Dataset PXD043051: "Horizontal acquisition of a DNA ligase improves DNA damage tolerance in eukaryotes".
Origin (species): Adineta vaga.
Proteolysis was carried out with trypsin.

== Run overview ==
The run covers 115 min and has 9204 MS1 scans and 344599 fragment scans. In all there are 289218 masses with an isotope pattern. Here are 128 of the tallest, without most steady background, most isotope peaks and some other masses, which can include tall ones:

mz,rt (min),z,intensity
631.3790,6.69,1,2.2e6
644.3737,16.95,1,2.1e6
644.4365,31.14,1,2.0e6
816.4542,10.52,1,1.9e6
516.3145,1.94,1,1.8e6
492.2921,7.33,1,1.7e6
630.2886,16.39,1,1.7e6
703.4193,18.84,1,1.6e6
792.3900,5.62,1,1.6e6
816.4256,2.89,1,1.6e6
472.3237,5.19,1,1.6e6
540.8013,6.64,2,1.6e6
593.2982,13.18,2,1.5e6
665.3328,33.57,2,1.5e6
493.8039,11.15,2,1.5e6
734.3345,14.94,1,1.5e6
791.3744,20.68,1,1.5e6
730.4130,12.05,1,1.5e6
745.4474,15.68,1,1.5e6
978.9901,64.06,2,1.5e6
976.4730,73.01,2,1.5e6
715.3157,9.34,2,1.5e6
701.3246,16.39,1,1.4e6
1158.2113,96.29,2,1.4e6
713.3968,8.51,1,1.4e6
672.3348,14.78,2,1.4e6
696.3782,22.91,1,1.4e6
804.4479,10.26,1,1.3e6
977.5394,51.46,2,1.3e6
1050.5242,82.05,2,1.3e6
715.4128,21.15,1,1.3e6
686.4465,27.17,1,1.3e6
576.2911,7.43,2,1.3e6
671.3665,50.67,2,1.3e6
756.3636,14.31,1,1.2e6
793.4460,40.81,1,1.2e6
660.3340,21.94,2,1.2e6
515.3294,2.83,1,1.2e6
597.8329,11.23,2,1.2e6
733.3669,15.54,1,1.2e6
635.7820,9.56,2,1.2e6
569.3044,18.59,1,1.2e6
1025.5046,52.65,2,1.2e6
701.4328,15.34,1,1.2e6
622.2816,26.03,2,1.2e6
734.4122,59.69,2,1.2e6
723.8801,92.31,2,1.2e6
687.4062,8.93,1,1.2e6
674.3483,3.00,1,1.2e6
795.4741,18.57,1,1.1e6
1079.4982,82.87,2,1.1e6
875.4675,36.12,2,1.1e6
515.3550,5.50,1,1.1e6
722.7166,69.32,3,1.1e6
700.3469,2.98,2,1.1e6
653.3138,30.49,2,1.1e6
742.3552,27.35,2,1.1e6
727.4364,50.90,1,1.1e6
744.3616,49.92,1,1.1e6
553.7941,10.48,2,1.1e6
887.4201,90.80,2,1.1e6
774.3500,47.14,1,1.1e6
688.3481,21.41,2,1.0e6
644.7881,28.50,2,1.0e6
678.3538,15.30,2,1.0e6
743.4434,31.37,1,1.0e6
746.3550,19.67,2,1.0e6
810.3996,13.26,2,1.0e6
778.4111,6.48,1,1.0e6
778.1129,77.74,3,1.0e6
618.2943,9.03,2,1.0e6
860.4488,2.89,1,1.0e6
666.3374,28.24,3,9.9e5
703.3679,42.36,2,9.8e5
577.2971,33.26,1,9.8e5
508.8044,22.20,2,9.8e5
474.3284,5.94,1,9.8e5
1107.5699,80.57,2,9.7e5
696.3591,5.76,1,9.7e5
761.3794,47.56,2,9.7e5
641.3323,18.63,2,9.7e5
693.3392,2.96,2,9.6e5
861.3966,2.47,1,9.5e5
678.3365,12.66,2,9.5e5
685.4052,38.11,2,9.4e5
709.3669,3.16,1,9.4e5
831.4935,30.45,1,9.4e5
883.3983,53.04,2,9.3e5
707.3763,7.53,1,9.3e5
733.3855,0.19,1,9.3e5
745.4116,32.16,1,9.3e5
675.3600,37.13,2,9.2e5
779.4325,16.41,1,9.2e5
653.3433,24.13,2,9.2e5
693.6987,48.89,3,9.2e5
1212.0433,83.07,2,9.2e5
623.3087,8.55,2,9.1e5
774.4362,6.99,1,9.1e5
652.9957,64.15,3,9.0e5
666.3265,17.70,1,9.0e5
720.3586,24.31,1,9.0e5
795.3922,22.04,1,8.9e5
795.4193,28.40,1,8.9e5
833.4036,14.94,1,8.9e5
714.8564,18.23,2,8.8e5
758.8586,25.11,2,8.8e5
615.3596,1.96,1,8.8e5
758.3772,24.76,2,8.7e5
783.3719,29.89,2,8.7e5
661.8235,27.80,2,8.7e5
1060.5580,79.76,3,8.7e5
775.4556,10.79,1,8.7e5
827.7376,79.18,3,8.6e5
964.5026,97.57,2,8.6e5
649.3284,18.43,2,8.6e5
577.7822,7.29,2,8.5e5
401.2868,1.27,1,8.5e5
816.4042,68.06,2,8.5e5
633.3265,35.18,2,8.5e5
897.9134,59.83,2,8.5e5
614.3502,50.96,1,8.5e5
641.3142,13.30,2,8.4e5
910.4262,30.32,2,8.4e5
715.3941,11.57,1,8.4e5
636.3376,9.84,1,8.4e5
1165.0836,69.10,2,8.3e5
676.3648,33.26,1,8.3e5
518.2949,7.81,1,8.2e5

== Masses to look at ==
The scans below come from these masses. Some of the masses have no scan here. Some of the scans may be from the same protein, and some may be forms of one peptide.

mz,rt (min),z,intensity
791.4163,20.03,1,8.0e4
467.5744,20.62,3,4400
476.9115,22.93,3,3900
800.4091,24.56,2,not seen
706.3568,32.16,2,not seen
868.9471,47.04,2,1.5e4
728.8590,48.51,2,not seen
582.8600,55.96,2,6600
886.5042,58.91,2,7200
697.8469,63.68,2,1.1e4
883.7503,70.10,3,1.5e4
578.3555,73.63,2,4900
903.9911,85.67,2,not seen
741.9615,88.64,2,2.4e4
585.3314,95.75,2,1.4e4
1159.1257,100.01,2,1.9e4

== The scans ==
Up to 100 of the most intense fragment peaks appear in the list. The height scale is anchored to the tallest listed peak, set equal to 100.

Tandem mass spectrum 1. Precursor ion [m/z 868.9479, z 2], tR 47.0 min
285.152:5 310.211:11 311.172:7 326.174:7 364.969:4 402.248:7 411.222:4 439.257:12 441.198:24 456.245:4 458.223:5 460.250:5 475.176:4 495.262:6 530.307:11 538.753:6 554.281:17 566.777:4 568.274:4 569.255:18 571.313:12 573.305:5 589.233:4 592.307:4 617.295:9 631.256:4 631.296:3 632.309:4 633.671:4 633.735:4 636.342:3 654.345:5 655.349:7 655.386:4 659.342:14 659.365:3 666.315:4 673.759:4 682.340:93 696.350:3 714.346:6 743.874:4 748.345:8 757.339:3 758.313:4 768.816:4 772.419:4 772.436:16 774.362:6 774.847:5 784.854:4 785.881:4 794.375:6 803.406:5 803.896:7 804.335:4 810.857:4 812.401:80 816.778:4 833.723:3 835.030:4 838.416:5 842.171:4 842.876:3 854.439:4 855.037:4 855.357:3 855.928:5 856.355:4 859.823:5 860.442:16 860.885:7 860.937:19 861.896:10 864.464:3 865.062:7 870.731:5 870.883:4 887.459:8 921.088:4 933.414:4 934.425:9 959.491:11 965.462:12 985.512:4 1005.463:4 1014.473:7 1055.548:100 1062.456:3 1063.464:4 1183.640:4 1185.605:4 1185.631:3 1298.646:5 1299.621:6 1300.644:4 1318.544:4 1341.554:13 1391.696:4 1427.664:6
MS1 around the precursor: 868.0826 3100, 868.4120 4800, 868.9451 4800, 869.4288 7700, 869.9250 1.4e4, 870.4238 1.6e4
Identified fragments: 310.211 -> b3; 326.174 -> int(PVE); 402.248 -> y3; 439.257 -> b4; 441.198 -> int(PVED); 530.307 -> y4; 554.281 -> b5; 569.255 -> int(PVEDQ); 592.307 -> y10^2+; 654.345 -> a6; 659.342 -> y5; 666.315 -> int(PVEDQP); 682.340 -> b6; 714.346 -> y12^2+; 772.436 -> y6; 803.406 -> y14-H2O^2+; 803.896 -> y14-NH3^2+; 812.401 -> y14^2+; 860.442 -> precursor-NH3^2+; 860.937 -> precursor-NH3^2+ M+1; 887.459 -> y7; 965.462 -> b9; 1055.548 -> y9; 1298.646 -> y11; 1427.664 -> y12
Sequence: IPVEDQPADIEQQVR (prob. 0.99)
Source protein: dynamin GTPase (EDS130_LOCUS14414, A0A814FZB4, Adineta ricciae)

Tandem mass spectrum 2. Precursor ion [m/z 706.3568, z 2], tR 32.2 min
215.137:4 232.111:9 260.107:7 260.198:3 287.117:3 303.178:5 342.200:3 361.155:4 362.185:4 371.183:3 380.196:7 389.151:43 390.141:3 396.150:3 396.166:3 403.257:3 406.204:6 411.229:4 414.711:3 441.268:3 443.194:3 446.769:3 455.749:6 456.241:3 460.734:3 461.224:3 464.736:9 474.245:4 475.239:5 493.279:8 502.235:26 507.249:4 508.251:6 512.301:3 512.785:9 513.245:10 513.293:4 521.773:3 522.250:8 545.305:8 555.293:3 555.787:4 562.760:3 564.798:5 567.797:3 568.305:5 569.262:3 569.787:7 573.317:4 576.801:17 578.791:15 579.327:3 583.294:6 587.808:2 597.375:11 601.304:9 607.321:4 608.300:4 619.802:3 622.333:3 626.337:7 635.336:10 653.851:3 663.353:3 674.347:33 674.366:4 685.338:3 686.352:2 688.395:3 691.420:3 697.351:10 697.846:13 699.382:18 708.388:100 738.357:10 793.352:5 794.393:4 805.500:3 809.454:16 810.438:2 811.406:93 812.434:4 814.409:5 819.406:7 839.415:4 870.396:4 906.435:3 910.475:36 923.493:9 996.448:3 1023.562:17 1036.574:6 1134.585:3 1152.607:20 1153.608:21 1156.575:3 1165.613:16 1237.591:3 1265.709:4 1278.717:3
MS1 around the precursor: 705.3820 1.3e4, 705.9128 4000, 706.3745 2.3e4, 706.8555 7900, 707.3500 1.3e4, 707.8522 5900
Identified fragments: 232.111 -> a2; 260.107 -> b2; 303.178 -> y2; 342.200 -> int(VEL); 361.155 -> a3; 389.151 -> b3; 396.150 -> int(HEE); 406.204 -> y6^2+; 441.268 -> int(VELV); 455.749 -> y7^2+; 502.235 -> b4; 545.305 -> y4; 567.797 -> y9-H2O^2+; 576.801 -> y9^2+; 583.294 -> b5-H2O; 601.304 -> b5; 626.337 -> y10^2+; 674.347 -> y5; 697.351 -> precursor-H2O^2+; 697.846 -> precursor-NH3^2+; 738.357 -> b6; 794.393 -> y6-NH3; 811.406 -> y6; 910.475 -> y7; 996.448 -> b8; 1023.562 -> y8; 1134.585 -> y9-H2O; 1152.607 -> y9; 1153.608 -> y9 M+1; 1237.591 -> b10
Sequence: C[+57.0215]VELVHEELQR (prob. 0.99)
Source protein: dynamin GTPase (EDS130_LOCUS14414, A0A814FZB4, Adineta ricciae)

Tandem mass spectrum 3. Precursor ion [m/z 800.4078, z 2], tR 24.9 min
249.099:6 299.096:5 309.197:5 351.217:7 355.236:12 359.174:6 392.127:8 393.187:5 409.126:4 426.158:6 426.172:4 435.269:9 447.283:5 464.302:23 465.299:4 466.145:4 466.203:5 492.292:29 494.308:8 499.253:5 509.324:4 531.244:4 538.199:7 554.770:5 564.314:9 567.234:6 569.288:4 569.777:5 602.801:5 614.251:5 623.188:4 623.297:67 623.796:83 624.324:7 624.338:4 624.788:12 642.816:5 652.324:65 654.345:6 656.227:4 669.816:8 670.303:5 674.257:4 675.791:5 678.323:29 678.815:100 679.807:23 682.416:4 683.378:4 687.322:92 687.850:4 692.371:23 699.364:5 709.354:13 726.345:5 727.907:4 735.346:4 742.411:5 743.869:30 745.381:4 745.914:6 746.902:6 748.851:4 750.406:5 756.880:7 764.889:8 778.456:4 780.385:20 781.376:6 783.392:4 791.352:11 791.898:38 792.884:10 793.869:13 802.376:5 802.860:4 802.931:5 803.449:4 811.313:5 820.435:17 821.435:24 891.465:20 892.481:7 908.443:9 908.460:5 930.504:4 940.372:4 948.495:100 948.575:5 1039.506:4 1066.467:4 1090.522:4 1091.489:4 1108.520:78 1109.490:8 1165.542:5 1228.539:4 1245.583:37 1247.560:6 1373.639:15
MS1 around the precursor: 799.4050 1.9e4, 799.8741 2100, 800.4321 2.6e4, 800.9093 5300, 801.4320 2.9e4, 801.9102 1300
Identified fragments: 355.236 -> b3; 426.158 -> int(QHC[+57.0215]); 435.269 -> y3; 464.302 -> a4; 492.292 -> b4; 554.770 -> y9^2+; 564.314 -> y4; 623.297 -> y10^2+; 623.796 -> y10^2+ M+1; 652.324 -> b5; 678.323 -> y11-H2O^2+; 678.815 -> y11-NH3^2+; 687.322 -> y11^2+; 692.371 -> y5; 709.354 -> b6; 735.346 -> y12-NH3^2+; 743.869 -> y12^2+; 780.385 -> b7; 791.898 -> precursor-NH3^2+; 820.435 -> y6; 891.465 -> y7; 908.443 -> b8; 948.495 -> y8; 1090.522 -> y9-H2O; 1091.489 -> y9-NH3; 1108.520 -> y9; 1165.542 -> b10; 1228.539 -> y10-NH3; 1245.583 -> y10; 1373.639 -> y11
Sequence: IIQHC[+57.0215]GAQQEFIR (prob. 0.99)
Source protein: dynamin GTPase (EDS130_LOCUS14414, A0A814FZB4, Adineta ricciae)

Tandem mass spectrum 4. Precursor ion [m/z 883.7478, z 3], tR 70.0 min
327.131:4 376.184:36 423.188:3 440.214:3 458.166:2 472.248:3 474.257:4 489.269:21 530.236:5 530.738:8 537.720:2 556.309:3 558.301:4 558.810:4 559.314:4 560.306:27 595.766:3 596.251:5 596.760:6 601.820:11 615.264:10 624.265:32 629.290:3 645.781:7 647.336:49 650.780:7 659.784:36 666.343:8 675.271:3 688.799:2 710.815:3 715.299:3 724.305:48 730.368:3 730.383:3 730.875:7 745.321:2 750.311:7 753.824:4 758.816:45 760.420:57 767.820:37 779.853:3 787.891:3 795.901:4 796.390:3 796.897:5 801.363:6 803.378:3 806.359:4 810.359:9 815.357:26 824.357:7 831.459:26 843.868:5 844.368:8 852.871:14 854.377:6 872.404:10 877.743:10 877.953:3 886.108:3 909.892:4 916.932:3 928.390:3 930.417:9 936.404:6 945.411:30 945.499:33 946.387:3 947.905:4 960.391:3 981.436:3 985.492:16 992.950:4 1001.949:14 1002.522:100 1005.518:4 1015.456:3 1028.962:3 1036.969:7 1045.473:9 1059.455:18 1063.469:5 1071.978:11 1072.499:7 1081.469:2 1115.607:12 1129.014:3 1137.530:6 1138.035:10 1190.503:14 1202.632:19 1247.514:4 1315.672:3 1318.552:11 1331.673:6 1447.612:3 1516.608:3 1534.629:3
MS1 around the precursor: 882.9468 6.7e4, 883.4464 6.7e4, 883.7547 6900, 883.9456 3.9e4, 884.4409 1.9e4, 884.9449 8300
Identified fragments: nothing assigned
Sequence: no reliable match

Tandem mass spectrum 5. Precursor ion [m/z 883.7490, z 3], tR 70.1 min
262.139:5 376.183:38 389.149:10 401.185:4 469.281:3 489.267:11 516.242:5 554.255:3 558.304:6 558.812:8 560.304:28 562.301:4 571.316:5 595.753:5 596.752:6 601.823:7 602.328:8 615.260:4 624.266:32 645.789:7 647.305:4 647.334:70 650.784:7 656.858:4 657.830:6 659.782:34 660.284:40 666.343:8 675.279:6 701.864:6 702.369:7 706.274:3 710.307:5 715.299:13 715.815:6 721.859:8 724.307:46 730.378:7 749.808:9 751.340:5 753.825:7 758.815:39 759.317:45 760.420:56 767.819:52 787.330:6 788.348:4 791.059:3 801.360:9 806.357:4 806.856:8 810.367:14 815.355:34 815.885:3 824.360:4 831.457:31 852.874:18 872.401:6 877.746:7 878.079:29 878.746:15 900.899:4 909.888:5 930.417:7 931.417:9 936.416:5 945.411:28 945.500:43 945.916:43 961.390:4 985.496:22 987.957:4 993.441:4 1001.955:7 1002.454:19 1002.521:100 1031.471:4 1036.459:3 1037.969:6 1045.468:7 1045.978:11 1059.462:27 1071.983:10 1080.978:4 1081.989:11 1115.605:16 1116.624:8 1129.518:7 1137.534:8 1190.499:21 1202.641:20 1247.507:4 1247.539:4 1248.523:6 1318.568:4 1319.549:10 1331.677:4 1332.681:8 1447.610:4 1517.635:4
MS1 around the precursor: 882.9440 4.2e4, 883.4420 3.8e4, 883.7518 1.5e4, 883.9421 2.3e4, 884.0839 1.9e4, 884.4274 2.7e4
Identified fragments: nothing assigned
Sequence: unknown

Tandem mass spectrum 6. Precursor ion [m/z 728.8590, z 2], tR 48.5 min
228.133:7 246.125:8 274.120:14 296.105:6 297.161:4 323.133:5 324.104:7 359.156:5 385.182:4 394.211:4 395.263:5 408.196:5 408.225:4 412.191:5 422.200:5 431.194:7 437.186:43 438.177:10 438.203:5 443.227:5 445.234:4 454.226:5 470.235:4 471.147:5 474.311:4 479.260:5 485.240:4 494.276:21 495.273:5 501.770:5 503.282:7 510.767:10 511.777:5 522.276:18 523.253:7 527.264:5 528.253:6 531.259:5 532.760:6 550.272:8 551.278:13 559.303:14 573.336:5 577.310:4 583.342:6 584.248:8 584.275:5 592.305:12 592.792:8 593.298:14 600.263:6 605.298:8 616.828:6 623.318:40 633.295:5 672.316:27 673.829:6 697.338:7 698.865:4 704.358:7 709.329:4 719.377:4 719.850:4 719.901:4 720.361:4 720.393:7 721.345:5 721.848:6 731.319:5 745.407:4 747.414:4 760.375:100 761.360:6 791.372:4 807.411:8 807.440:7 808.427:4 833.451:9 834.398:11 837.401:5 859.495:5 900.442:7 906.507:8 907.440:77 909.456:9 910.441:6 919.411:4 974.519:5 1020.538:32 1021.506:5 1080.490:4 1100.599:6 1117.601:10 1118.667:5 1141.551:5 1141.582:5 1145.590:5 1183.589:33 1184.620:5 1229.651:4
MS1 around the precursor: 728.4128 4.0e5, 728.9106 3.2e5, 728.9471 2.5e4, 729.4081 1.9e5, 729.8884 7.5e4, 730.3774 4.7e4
Identified fragments: 246.125 -> a2; 274.120 -> b2; 296.105 -> int(C[+57.0215]Y-CO); 324.104 -> int(C[+57.0215]Y); 437.186 -> b3; 454.226 -> y7^2+; 494.276 -> y4; 501.770 -> y8-H2O^2+; 510.767 -> y8^2+; 522.276 -> a4; 527.264 -> int(IFHE); 550.272 -> b4; 592.305 -> y9^2+; 605.298 -> y5-H2O; 623.318 -> y5; 672.316 -> y10^2+; 697.338 -> b5; 719.850 -> precursor-H2O^2+; 760.375 -> y6; 834.398 -> b6; 907.440 -> y7; 1020.538 -> y8; 1183.589 -> y9
Sequence: IC[+57.0215]YIFHETFAR (prob. 0.99)
Source protein: dynamin GTPase (EDS130_LOCUS14414, A0A814FZB4, Adineta ricciae)

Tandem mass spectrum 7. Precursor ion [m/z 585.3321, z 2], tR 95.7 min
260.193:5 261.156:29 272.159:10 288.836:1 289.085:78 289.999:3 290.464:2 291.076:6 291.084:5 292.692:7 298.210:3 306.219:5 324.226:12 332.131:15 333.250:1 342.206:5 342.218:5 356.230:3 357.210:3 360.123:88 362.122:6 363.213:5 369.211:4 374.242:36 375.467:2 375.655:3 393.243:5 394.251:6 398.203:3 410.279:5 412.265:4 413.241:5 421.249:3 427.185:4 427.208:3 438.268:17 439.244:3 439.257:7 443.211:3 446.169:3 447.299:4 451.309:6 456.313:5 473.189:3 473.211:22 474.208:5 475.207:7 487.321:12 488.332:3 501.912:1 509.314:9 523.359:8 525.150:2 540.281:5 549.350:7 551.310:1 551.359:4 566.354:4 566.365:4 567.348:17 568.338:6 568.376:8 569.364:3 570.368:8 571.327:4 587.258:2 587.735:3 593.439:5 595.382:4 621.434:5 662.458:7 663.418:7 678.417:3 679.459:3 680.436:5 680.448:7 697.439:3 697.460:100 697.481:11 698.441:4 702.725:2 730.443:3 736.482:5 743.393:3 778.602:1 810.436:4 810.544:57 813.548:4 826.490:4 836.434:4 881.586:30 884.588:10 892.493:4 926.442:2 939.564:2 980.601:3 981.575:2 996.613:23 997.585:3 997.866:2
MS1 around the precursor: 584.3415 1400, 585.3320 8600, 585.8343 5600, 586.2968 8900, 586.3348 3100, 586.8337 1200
Identified fragments: 261.156 -> y2; 289.085 -> b2; 292.692 -> y5^2+; 298.210 -> int(ALI); 324.226 -> int(LIP); 332.131 -> a3; 356.230 -> y3-H2O; 357.210 -> y3-NH3; 360.123 -> b3; 374.242 -> y3; 413.241 -> int(DALI); 438.268 -> int(PILN); 473.211 -> b4; 487.321 -> y4; 567.348 -> y5-NH3; 680.436 -> y6-NH3; 697.460 -> y6; 810.544 -> y7; 881.586 -> y8; 996.613 -> y9
Sequence: [+42.0106]-MDALIPILNK (prob. 0.99)
Source protein: dynamin GTPase (EDS130_LOCUS14414, A0A814FZB4, Adineta ricciae)

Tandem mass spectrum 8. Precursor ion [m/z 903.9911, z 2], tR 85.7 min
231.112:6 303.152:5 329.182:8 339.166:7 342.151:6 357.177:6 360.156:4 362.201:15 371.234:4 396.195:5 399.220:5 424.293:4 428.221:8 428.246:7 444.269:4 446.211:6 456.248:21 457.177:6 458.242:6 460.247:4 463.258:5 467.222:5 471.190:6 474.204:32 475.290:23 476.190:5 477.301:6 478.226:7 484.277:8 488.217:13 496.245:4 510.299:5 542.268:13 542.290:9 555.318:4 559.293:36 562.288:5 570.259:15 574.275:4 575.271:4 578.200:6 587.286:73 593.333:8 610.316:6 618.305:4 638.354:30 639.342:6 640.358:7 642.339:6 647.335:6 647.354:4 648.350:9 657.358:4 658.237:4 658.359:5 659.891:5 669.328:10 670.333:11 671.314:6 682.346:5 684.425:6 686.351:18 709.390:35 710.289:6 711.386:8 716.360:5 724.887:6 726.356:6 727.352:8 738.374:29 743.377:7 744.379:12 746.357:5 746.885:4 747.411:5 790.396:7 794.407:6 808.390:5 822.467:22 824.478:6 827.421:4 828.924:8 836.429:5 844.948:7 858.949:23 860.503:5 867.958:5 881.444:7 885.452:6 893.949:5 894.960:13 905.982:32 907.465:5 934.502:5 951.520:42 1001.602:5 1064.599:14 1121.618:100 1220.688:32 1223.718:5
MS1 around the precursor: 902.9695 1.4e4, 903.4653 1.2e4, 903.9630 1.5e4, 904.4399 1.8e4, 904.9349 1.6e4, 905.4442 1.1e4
Identified fragments: 231.112 -> b2; 329.182 -> int(INT); 339.166 -> int(ENL-H2O); 342.151 -> b3-H2O; 357.177 -> int(ENL); 360.156 -> b3; 362.201 -> y3; 456.248 -> int(VENL); 457.177 -> b4-NH3; 474.204 -> b4; 475.290 -> y4; 559.293 -> a5; 570.259 -> b5-NH3; 587.286 -> b5; 638.354 -> y5; 658.359 -> a6; 669.328 -> b6-NH3; 686.351 -> b6; 709.390 -> y6; 726.356 -> b7-NH3; 743.377 -> b7; 822.467 -> y7; 934.502 -> y8-NH3; 951.520 -> y8; 1064.599 -> y9; 1121.618 -> y10; 1220.688 -> y11
Sequence: MVENLVGIELAYINTK (prob. 0.99)
Source protein: dynamin GTPase (EDS130_LOCUS14414, A0A814FZB4, Adineta ricciae)

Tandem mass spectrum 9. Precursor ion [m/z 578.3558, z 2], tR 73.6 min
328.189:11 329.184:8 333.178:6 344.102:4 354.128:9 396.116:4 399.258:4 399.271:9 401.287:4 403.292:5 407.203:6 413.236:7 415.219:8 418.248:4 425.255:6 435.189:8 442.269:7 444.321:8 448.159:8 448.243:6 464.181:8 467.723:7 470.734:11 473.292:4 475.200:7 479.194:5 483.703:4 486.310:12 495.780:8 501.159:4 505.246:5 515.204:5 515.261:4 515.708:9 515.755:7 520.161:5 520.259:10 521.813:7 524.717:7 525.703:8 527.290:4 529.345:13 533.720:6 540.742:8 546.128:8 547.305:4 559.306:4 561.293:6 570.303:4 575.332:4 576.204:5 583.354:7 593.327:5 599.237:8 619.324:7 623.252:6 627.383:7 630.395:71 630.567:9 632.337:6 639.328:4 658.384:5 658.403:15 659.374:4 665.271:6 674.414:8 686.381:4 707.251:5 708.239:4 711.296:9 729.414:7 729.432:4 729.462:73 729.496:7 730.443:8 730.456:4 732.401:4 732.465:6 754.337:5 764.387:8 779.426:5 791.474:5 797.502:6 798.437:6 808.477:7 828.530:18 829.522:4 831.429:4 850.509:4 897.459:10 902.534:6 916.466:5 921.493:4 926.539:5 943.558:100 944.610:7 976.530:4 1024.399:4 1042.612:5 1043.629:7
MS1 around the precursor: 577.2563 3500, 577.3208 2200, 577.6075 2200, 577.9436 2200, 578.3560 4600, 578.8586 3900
Identified fragments: 328.189 -> b3; 329.184 -> int(VTQ); 401.287 -> y3; 415.219 -> int(DVVT); 442.269 -> int(VTQL); 521.813 -> y9^2+; 529.345 -> y4; 630.395 -> y5; 729.462 -> y6; 828.530 -> y7; 850.509 -> b8-H2O; 926.539 -> y8-NH3; 943.558 -> y8
Sequence: IVDVVTQLLR (prob. 0.95)
Source protein: a variant or close relative of dynamin GTPase (EDS130_LOCUS14414, A0A814FZB4, Adineta ricciae)

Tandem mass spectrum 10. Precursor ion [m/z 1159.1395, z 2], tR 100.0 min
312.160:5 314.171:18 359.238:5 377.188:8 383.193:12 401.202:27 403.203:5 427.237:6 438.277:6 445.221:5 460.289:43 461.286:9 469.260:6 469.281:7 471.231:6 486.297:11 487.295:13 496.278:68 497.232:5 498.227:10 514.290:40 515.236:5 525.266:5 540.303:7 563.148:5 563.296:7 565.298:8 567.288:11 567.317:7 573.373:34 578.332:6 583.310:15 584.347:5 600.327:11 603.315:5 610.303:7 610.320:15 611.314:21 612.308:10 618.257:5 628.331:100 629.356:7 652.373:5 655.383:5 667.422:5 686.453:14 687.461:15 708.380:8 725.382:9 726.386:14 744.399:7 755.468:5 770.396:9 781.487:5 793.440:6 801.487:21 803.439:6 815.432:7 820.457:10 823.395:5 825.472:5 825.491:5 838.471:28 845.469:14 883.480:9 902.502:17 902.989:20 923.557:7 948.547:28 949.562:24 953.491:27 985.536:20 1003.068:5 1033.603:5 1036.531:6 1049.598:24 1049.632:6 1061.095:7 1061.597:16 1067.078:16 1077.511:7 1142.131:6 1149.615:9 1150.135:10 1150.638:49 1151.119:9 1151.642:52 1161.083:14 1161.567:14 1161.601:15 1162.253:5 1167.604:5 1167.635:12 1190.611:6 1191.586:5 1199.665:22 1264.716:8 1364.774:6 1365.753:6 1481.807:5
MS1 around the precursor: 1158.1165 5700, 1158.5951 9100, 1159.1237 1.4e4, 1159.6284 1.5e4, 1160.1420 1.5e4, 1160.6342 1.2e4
Identified fragments: 314.171 -> b3; 359.238 -> y3; 383.193 -> b4-H2O; 401.202 -> b4; 460.289 -> y4; 496.278 -> b5-H2O; 514.290 -> b5; 540.303 -> int(PLDTL); 567.317 -> y10-NH3^2+; 573.373 -> y5; 610.320 -> b6-H2O; 611.314 -> b6-NH3; 628.331 -> b6; 686.453 -> y6; 725.382 -> b7; 801.487 -> y7; 820.457 -> b8-H2O; 838.471 -> b8; 845.469 -> y15^2+; 902.502 -> y16^2+; 948.547 -> y8; 953.491 -> b9; 1036.531 -> b10-H2O; 1049.598 -> y9; 1067.078 -> y19^2+; 1149.615 -> b11-H2O; 1150.135 -> precursor-H2O^2+; 1150.638 -> y10; 1151.642 -> y10 M+1; 1167.635 -> b11; 1364.774 -> y12
Sequence: ALESLNPLDTLTTFDILTAIR (prob. 0.99)
Source protein: a variant or close relative of dynamin GTPase (EDS130_LOCUS14414, A0A814FZB4, Adineta ricciae)

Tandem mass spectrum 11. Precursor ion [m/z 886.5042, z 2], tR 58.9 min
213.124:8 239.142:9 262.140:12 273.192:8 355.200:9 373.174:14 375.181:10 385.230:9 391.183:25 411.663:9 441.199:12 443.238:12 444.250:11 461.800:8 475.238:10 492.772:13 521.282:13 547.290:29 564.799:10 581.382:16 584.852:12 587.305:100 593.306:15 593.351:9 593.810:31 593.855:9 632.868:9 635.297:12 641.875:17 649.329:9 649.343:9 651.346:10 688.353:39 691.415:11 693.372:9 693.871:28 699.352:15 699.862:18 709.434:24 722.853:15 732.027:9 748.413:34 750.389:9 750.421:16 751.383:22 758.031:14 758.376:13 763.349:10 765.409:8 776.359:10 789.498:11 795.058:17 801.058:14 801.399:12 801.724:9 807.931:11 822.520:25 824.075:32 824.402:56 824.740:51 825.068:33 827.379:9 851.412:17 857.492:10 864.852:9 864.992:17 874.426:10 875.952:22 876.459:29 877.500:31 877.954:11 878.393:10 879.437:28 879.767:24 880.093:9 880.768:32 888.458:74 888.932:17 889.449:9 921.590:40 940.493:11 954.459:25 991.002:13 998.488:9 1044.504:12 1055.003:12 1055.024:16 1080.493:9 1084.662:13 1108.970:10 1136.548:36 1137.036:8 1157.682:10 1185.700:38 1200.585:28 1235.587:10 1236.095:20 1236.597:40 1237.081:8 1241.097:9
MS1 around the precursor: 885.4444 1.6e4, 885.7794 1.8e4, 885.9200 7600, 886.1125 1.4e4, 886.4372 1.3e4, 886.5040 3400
Identified fragments: nothing assigned
Sequence: unidentified

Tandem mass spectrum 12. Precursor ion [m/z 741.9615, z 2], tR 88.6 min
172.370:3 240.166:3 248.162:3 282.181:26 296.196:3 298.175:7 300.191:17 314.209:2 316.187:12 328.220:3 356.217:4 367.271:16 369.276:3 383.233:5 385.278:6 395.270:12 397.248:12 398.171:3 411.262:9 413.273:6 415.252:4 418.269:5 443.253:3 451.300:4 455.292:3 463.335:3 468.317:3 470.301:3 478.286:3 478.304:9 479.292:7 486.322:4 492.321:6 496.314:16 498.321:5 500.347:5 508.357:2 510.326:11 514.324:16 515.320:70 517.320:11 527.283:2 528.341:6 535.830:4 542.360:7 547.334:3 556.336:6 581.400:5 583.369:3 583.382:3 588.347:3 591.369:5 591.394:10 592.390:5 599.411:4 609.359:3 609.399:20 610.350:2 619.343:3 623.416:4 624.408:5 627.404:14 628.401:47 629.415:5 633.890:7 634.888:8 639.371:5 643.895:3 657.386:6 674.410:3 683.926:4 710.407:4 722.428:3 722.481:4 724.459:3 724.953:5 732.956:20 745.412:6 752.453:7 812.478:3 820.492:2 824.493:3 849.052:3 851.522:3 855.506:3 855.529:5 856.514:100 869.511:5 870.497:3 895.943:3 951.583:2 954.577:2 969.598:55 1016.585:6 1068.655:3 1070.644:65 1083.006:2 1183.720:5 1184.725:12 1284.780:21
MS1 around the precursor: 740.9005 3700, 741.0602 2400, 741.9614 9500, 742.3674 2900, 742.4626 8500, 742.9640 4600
Identified fragments: 248.162 -> y2; 282.181 -> b3-H2O; 296.196 -> int(VTL-H2O); 298.175 -> int(TLT-H2O); 300.191 -> b3; 314.209 -> int(VTL); 316.187 -> int(TLT); 385.278 -> a4; 395.270 -> b4-H2O; 413.273 -> b4; 415.252 -> int(VTLT); 418.269 -> y4; 443.253 -> int(TLID); 496.314 -> b5-H2O; 514.324 -> b5; 515.320 -> y5; 535.830 -> y10^2+; 583.369 -> y11-H2O^2+; 599.411 -> a6; 609.399 -> b6-H2O; 627.404 -> b6; 628.401 -> y6; 633.890 -> y12-H2O^2+; 683.926 -> y13-NH3^2+; 722.481 -> b7-H2O; 732.956 -> precursor-H2O^2+; 855.529 -> b8; 856.514 -> y8; 951.583 -> y9-H2O; 969.598 -> y9; 1070.644 -> y10; 1183.720 -> y11; 1284.780 -> y12
Sequence: VVTLTLIDLPGLTK (prob. 0.50) or VVTLTLIDLPGITK (prob. 0.50)
The sequence fits with Ile and with Leu.
Source protein: dynamin GTPase (EDS130_LOCUS14414, A0A814FZB4, Adineta ricciae)

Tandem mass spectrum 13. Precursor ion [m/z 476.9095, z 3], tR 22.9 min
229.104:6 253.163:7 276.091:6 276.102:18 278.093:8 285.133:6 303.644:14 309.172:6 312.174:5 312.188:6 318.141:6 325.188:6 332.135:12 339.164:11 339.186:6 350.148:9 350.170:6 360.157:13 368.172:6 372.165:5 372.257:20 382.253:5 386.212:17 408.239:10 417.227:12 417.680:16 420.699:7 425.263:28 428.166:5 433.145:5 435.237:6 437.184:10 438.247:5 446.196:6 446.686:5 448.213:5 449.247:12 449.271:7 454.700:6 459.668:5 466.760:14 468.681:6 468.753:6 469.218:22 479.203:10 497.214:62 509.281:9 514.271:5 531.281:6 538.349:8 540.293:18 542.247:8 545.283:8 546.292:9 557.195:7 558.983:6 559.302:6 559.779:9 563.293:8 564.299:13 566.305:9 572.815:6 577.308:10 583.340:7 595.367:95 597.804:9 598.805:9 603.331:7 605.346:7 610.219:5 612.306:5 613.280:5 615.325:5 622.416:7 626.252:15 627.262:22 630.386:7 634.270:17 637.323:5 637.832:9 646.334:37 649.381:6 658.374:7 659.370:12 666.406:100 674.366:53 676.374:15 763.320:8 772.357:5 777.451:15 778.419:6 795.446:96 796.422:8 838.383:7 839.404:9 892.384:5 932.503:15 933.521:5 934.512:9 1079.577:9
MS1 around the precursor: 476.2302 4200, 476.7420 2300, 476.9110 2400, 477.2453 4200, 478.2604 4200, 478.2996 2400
Identified fragments: 285.133 -> int(FH); 312.174 -> y2; 325.188 -> y6-NH3^2+; 332.135 -> b3-H2O; 350.148 -> b3; 360.157 -> int(PDF); 408.239 -> y3-NH3; 417.680 -> b7^2+; 425.263 -> y3; 437.184 -> b8-H2O^2+; 446.196 -> b8^2+; 466.760 -> y8^2+; 469.218 -> a4; 479.203 -> b4-H2O; 497.214 -> b4; 531.281 -> y9-H2O^2+; 538.349 -> y4; 540.293 -> y9^2+; 595.367 -> y5; 597.804 -> y10^2+; 634.270 -> b5; 637.323 -> y11-H2O^2+; 646.334 -> y11^2+; 649.381 -> y6-NH3; 666.406 -> y6; 763.320 -> b6; 777.451 -> y7-H2O; 778.419 -> y7-NH3; 795.446 -> y7; 932.503 -> y8; 1079.577 -> y9
Sequence: HPDFHEAGLIHR (prob. 0.99)
Source protein: a variant or close relative of dynamin GTPase (EDS130_LOCUS14414, A0A814FZB4, Adineta ricciae)

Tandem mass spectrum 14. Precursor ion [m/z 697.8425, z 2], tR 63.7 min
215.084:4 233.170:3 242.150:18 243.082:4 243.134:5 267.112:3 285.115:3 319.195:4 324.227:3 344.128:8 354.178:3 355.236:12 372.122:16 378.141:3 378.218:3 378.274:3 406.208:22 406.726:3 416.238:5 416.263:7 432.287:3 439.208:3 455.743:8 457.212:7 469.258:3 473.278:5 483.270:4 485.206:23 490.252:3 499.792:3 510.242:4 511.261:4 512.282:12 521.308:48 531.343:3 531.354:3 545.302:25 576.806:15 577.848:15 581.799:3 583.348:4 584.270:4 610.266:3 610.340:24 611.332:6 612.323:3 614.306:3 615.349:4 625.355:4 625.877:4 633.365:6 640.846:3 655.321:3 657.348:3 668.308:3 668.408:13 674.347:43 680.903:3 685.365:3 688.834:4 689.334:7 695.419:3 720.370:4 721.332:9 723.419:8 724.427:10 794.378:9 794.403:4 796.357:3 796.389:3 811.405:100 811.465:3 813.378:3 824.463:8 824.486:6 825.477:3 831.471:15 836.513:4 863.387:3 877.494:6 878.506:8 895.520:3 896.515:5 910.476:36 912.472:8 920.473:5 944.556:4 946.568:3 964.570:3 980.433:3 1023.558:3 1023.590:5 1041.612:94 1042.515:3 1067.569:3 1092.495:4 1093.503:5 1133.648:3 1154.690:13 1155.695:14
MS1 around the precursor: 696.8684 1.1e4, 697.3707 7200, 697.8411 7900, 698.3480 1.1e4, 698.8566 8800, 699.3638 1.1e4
Relative to scan 2, the neutral mass is about 17.03 Da lighter. The peaks in common include scan 2's y4, y5, y6, y6^2+, y7, y7^2+, y8 and y9^2+. Shifted by that mass: that scan's b2 to 243.082, b3 to 372.122, b4 to 485.206, b5 to 584.270, b6 to 721.332.
Identified fragments: 215.084 -> a2; 242.150 -> int(LQ); 243.082 -> b2; 243.134 -> int(EL); 344.128 -> a3; 372.122 -> b3; 406.208 -> y6^2+; 416.263 -> y3; 455.743 -> y7^2+; 457.212 -> a4; 485.206 -> b4; 512.282 -> y8^2+; 545.302 -> y4; 576.806 -> y9^2+; 584.270 -> b5; 674.347 -> y5; 688.834 -> precursor-H2O^2+; 689.334 -> precursor-NH3^2+; 721.332 -> b6; 794.378 -> y6-NH3; 811.405 -> y6; 910.476 -> y7; 1023.558 -> y8; 1092.495 -> b9
Sequence: C[+39.9949]VELVHEELQR (prob. 0.75)
Source protein: dynamin GTPase (EDS130_LOCUS14414, A0A814FZB4, Adineta ricciae), if the peptide is right

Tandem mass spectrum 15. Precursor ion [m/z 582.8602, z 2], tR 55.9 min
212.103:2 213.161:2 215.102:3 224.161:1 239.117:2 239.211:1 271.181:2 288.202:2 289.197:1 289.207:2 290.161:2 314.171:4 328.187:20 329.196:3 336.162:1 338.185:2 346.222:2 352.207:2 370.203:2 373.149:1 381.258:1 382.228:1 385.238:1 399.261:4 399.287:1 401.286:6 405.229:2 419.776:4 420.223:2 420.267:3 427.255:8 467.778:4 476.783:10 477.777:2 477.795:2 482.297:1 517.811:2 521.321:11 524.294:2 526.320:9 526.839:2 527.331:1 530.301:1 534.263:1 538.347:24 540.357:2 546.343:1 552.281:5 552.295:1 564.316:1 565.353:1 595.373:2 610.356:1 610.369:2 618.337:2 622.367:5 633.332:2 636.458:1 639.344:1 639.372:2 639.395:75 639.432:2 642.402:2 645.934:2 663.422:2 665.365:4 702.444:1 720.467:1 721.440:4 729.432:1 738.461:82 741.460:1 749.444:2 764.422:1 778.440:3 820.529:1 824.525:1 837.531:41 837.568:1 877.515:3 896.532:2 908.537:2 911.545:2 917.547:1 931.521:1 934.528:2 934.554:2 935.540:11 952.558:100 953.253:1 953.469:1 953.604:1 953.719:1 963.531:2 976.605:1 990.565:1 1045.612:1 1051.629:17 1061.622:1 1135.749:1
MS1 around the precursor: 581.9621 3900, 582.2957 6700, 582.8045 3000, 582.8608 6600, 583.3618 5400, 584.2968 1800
Identified fragments: 213.161 -> b2; 215.102 -> int(VD); 271.181 -> y2-NH3; 288.202 -> y2; 314.171 -> int(VDV); 328.187 -> b3; 338.185 -> int(VTH); 399.261 -> a4; 401.286 -> y3; 427.255 -> b4; 467.778 -> y8-H2O^2+; 476.783 -> y8^2+; 517.811 -> y9-NH3^2+; 521.321 -> y4-NH3; 526.320 -> b5; 538.347 -> y4; 622.367 -> y5-NH3; 639.395 -> y5; 721.440 -> y6-NH3; 738.461 -> y6; 764.422 -> b7; 837.531 -> y7; 877.515 -> b8; 934.554 -> y8-H2O; 935.540 -> y8-NH3; 952.558 -> y8; 1051.629 -> y9
Sequence: IVDVVTHLLR (prob. 0.99)
Source protein: a variant or close relative of dynamin GTPase (EDS130_LOCUS14414, A0A814FZB4, Adineta ricciae)

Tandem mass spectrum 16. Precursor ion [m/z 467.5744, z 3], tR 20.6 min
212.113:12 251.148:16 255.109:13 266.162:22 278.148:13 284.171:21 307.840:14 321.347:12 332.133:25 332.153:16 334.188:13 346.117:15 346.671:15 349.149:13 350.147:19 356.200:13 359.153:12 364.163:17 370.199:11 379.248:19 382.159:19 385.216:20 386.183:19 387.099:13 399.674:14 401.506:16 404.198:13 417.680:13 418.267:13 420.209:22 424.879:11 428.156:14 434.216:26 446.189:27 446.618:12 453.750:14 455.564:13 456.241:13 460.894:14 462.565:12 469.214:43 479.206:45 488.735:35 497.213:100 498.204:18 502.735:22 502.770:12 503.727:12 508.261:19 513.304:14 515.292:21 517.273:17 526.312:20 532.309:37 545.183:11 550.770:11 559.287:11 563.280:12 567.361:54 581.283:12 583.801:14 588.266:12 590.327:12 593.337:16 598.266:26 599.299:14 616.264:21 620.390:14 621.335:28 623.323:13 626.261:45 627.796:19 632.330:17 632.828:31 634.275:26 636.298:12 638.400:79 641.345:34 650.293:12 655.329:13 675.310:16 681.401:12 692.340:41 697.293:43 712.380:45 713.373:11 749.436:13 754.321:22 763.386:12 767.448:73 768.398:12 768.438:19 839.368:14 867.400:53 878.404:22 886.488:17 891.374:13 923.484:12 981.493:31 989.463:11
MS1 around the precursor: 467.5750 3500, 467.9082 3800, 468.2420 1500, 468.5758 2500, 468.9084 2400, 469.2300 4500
Identified fragments: 266.162 -> y2-H2O; 284.171 -> y2; 332.133 -> b3-H2O; 350.147 -> b3; 379.248 -> y3-H2O; 382.159 -> b6^2+; 417.680 -> b7^2+; 446.189 -> b8^2+; 479.206 -> b4-H2O; 497.213 -> b4; 502.735 -> b9^2+; 567.361 -> y5; 583.801 -> y10^2+; 616.264 -> b5-H2O; 623.323 -> y11-H2O^2+; 626.261 -> int(PDFHE); 627.796 -> b11^2+; 632.330 -> y11^2+; 634.275 -> b5; 638.400 -> y6; 697.293 -> int(PDFHEA); 749.436 -> y7-H2O; 767.448 -> y7; 886.488 -> y8-H2O; 891.374 -> b8
Sequence: HPDFHEAGIIHK (prob. 0.50) or HPDFHEAGLIHK (prob. 0.50)
The sequence fits with Ile and with Leu.
Source protein: dynamin GTPase (EDS130_LOCUS14414, A0A814FZB4, Adineta ricciae)

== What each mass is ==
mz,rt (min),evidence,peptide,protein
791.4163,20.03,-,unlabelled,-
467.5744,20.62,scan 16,HPDFHEAGIIHK (I or L uncertain),dynamin GTPase (A0A814FZB4)
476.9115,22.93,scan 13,HPDFHEAGLIHR,a variant or close relative of dynamin GTPase (A0A814FZB4)
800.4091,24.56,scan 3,IIQHC[+57.0215]GAQQEFIR,dynamin GTPase (A0A814FZB4)
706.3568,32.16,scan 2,C[+57.0215]VELVHEELQR,dynamin GTPase (A0A814FZB4)
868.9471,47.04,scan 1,IPVEDQPADIEQQVR,dynamin GTPase (A0A814FZB4)
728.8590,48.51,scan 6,IC[+57.0215]YIFHETFAR,dynamin GTPase (A0A814FZB4)
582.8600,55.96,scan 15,IVDVVTHLLR,a variant or close relative of dynamin GTPase (A0A814FZB4)
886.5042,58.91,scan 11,unlabelled,-
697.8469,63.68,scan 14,C[+39.9949]VELVHEELQR (uncertain),"dynamin GTPase (A0A814FZB4), if the peptide is right"
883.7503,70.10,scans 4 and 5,unlabelled,-
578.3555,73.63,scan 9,IVDVVTQLLR,a variant or close relative of dynamin GTPase (A0A814FZB4)
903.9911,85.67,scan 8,MVENLVGIELAYINTK,dynamin GTPase (A0A814FZB4)
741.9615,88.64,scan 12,VVTLTLIDLPGLTK (I or L uncertain),dynamin GTPase (A0A814FZB4)
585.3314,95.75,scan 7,[+42.0106]-MDALIPILNK,dynamin GTPase (A0A814FZB4)
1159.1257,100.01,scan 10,ALESLNPLDTLTTFDILTAIR,a variant or close relative of dynamin GTPase (A0A814FZB4)

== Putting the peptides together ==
- Scans 1, 2, 3, 6, 7, 8, 9, 10, 12, 13, 15 and 16: 12 peptides of dynamin GTPase (EDS130_LOCUS14414, A0A814FZB4, Adineta ricciae) or of its close relatives. Scan 14 may belong here too.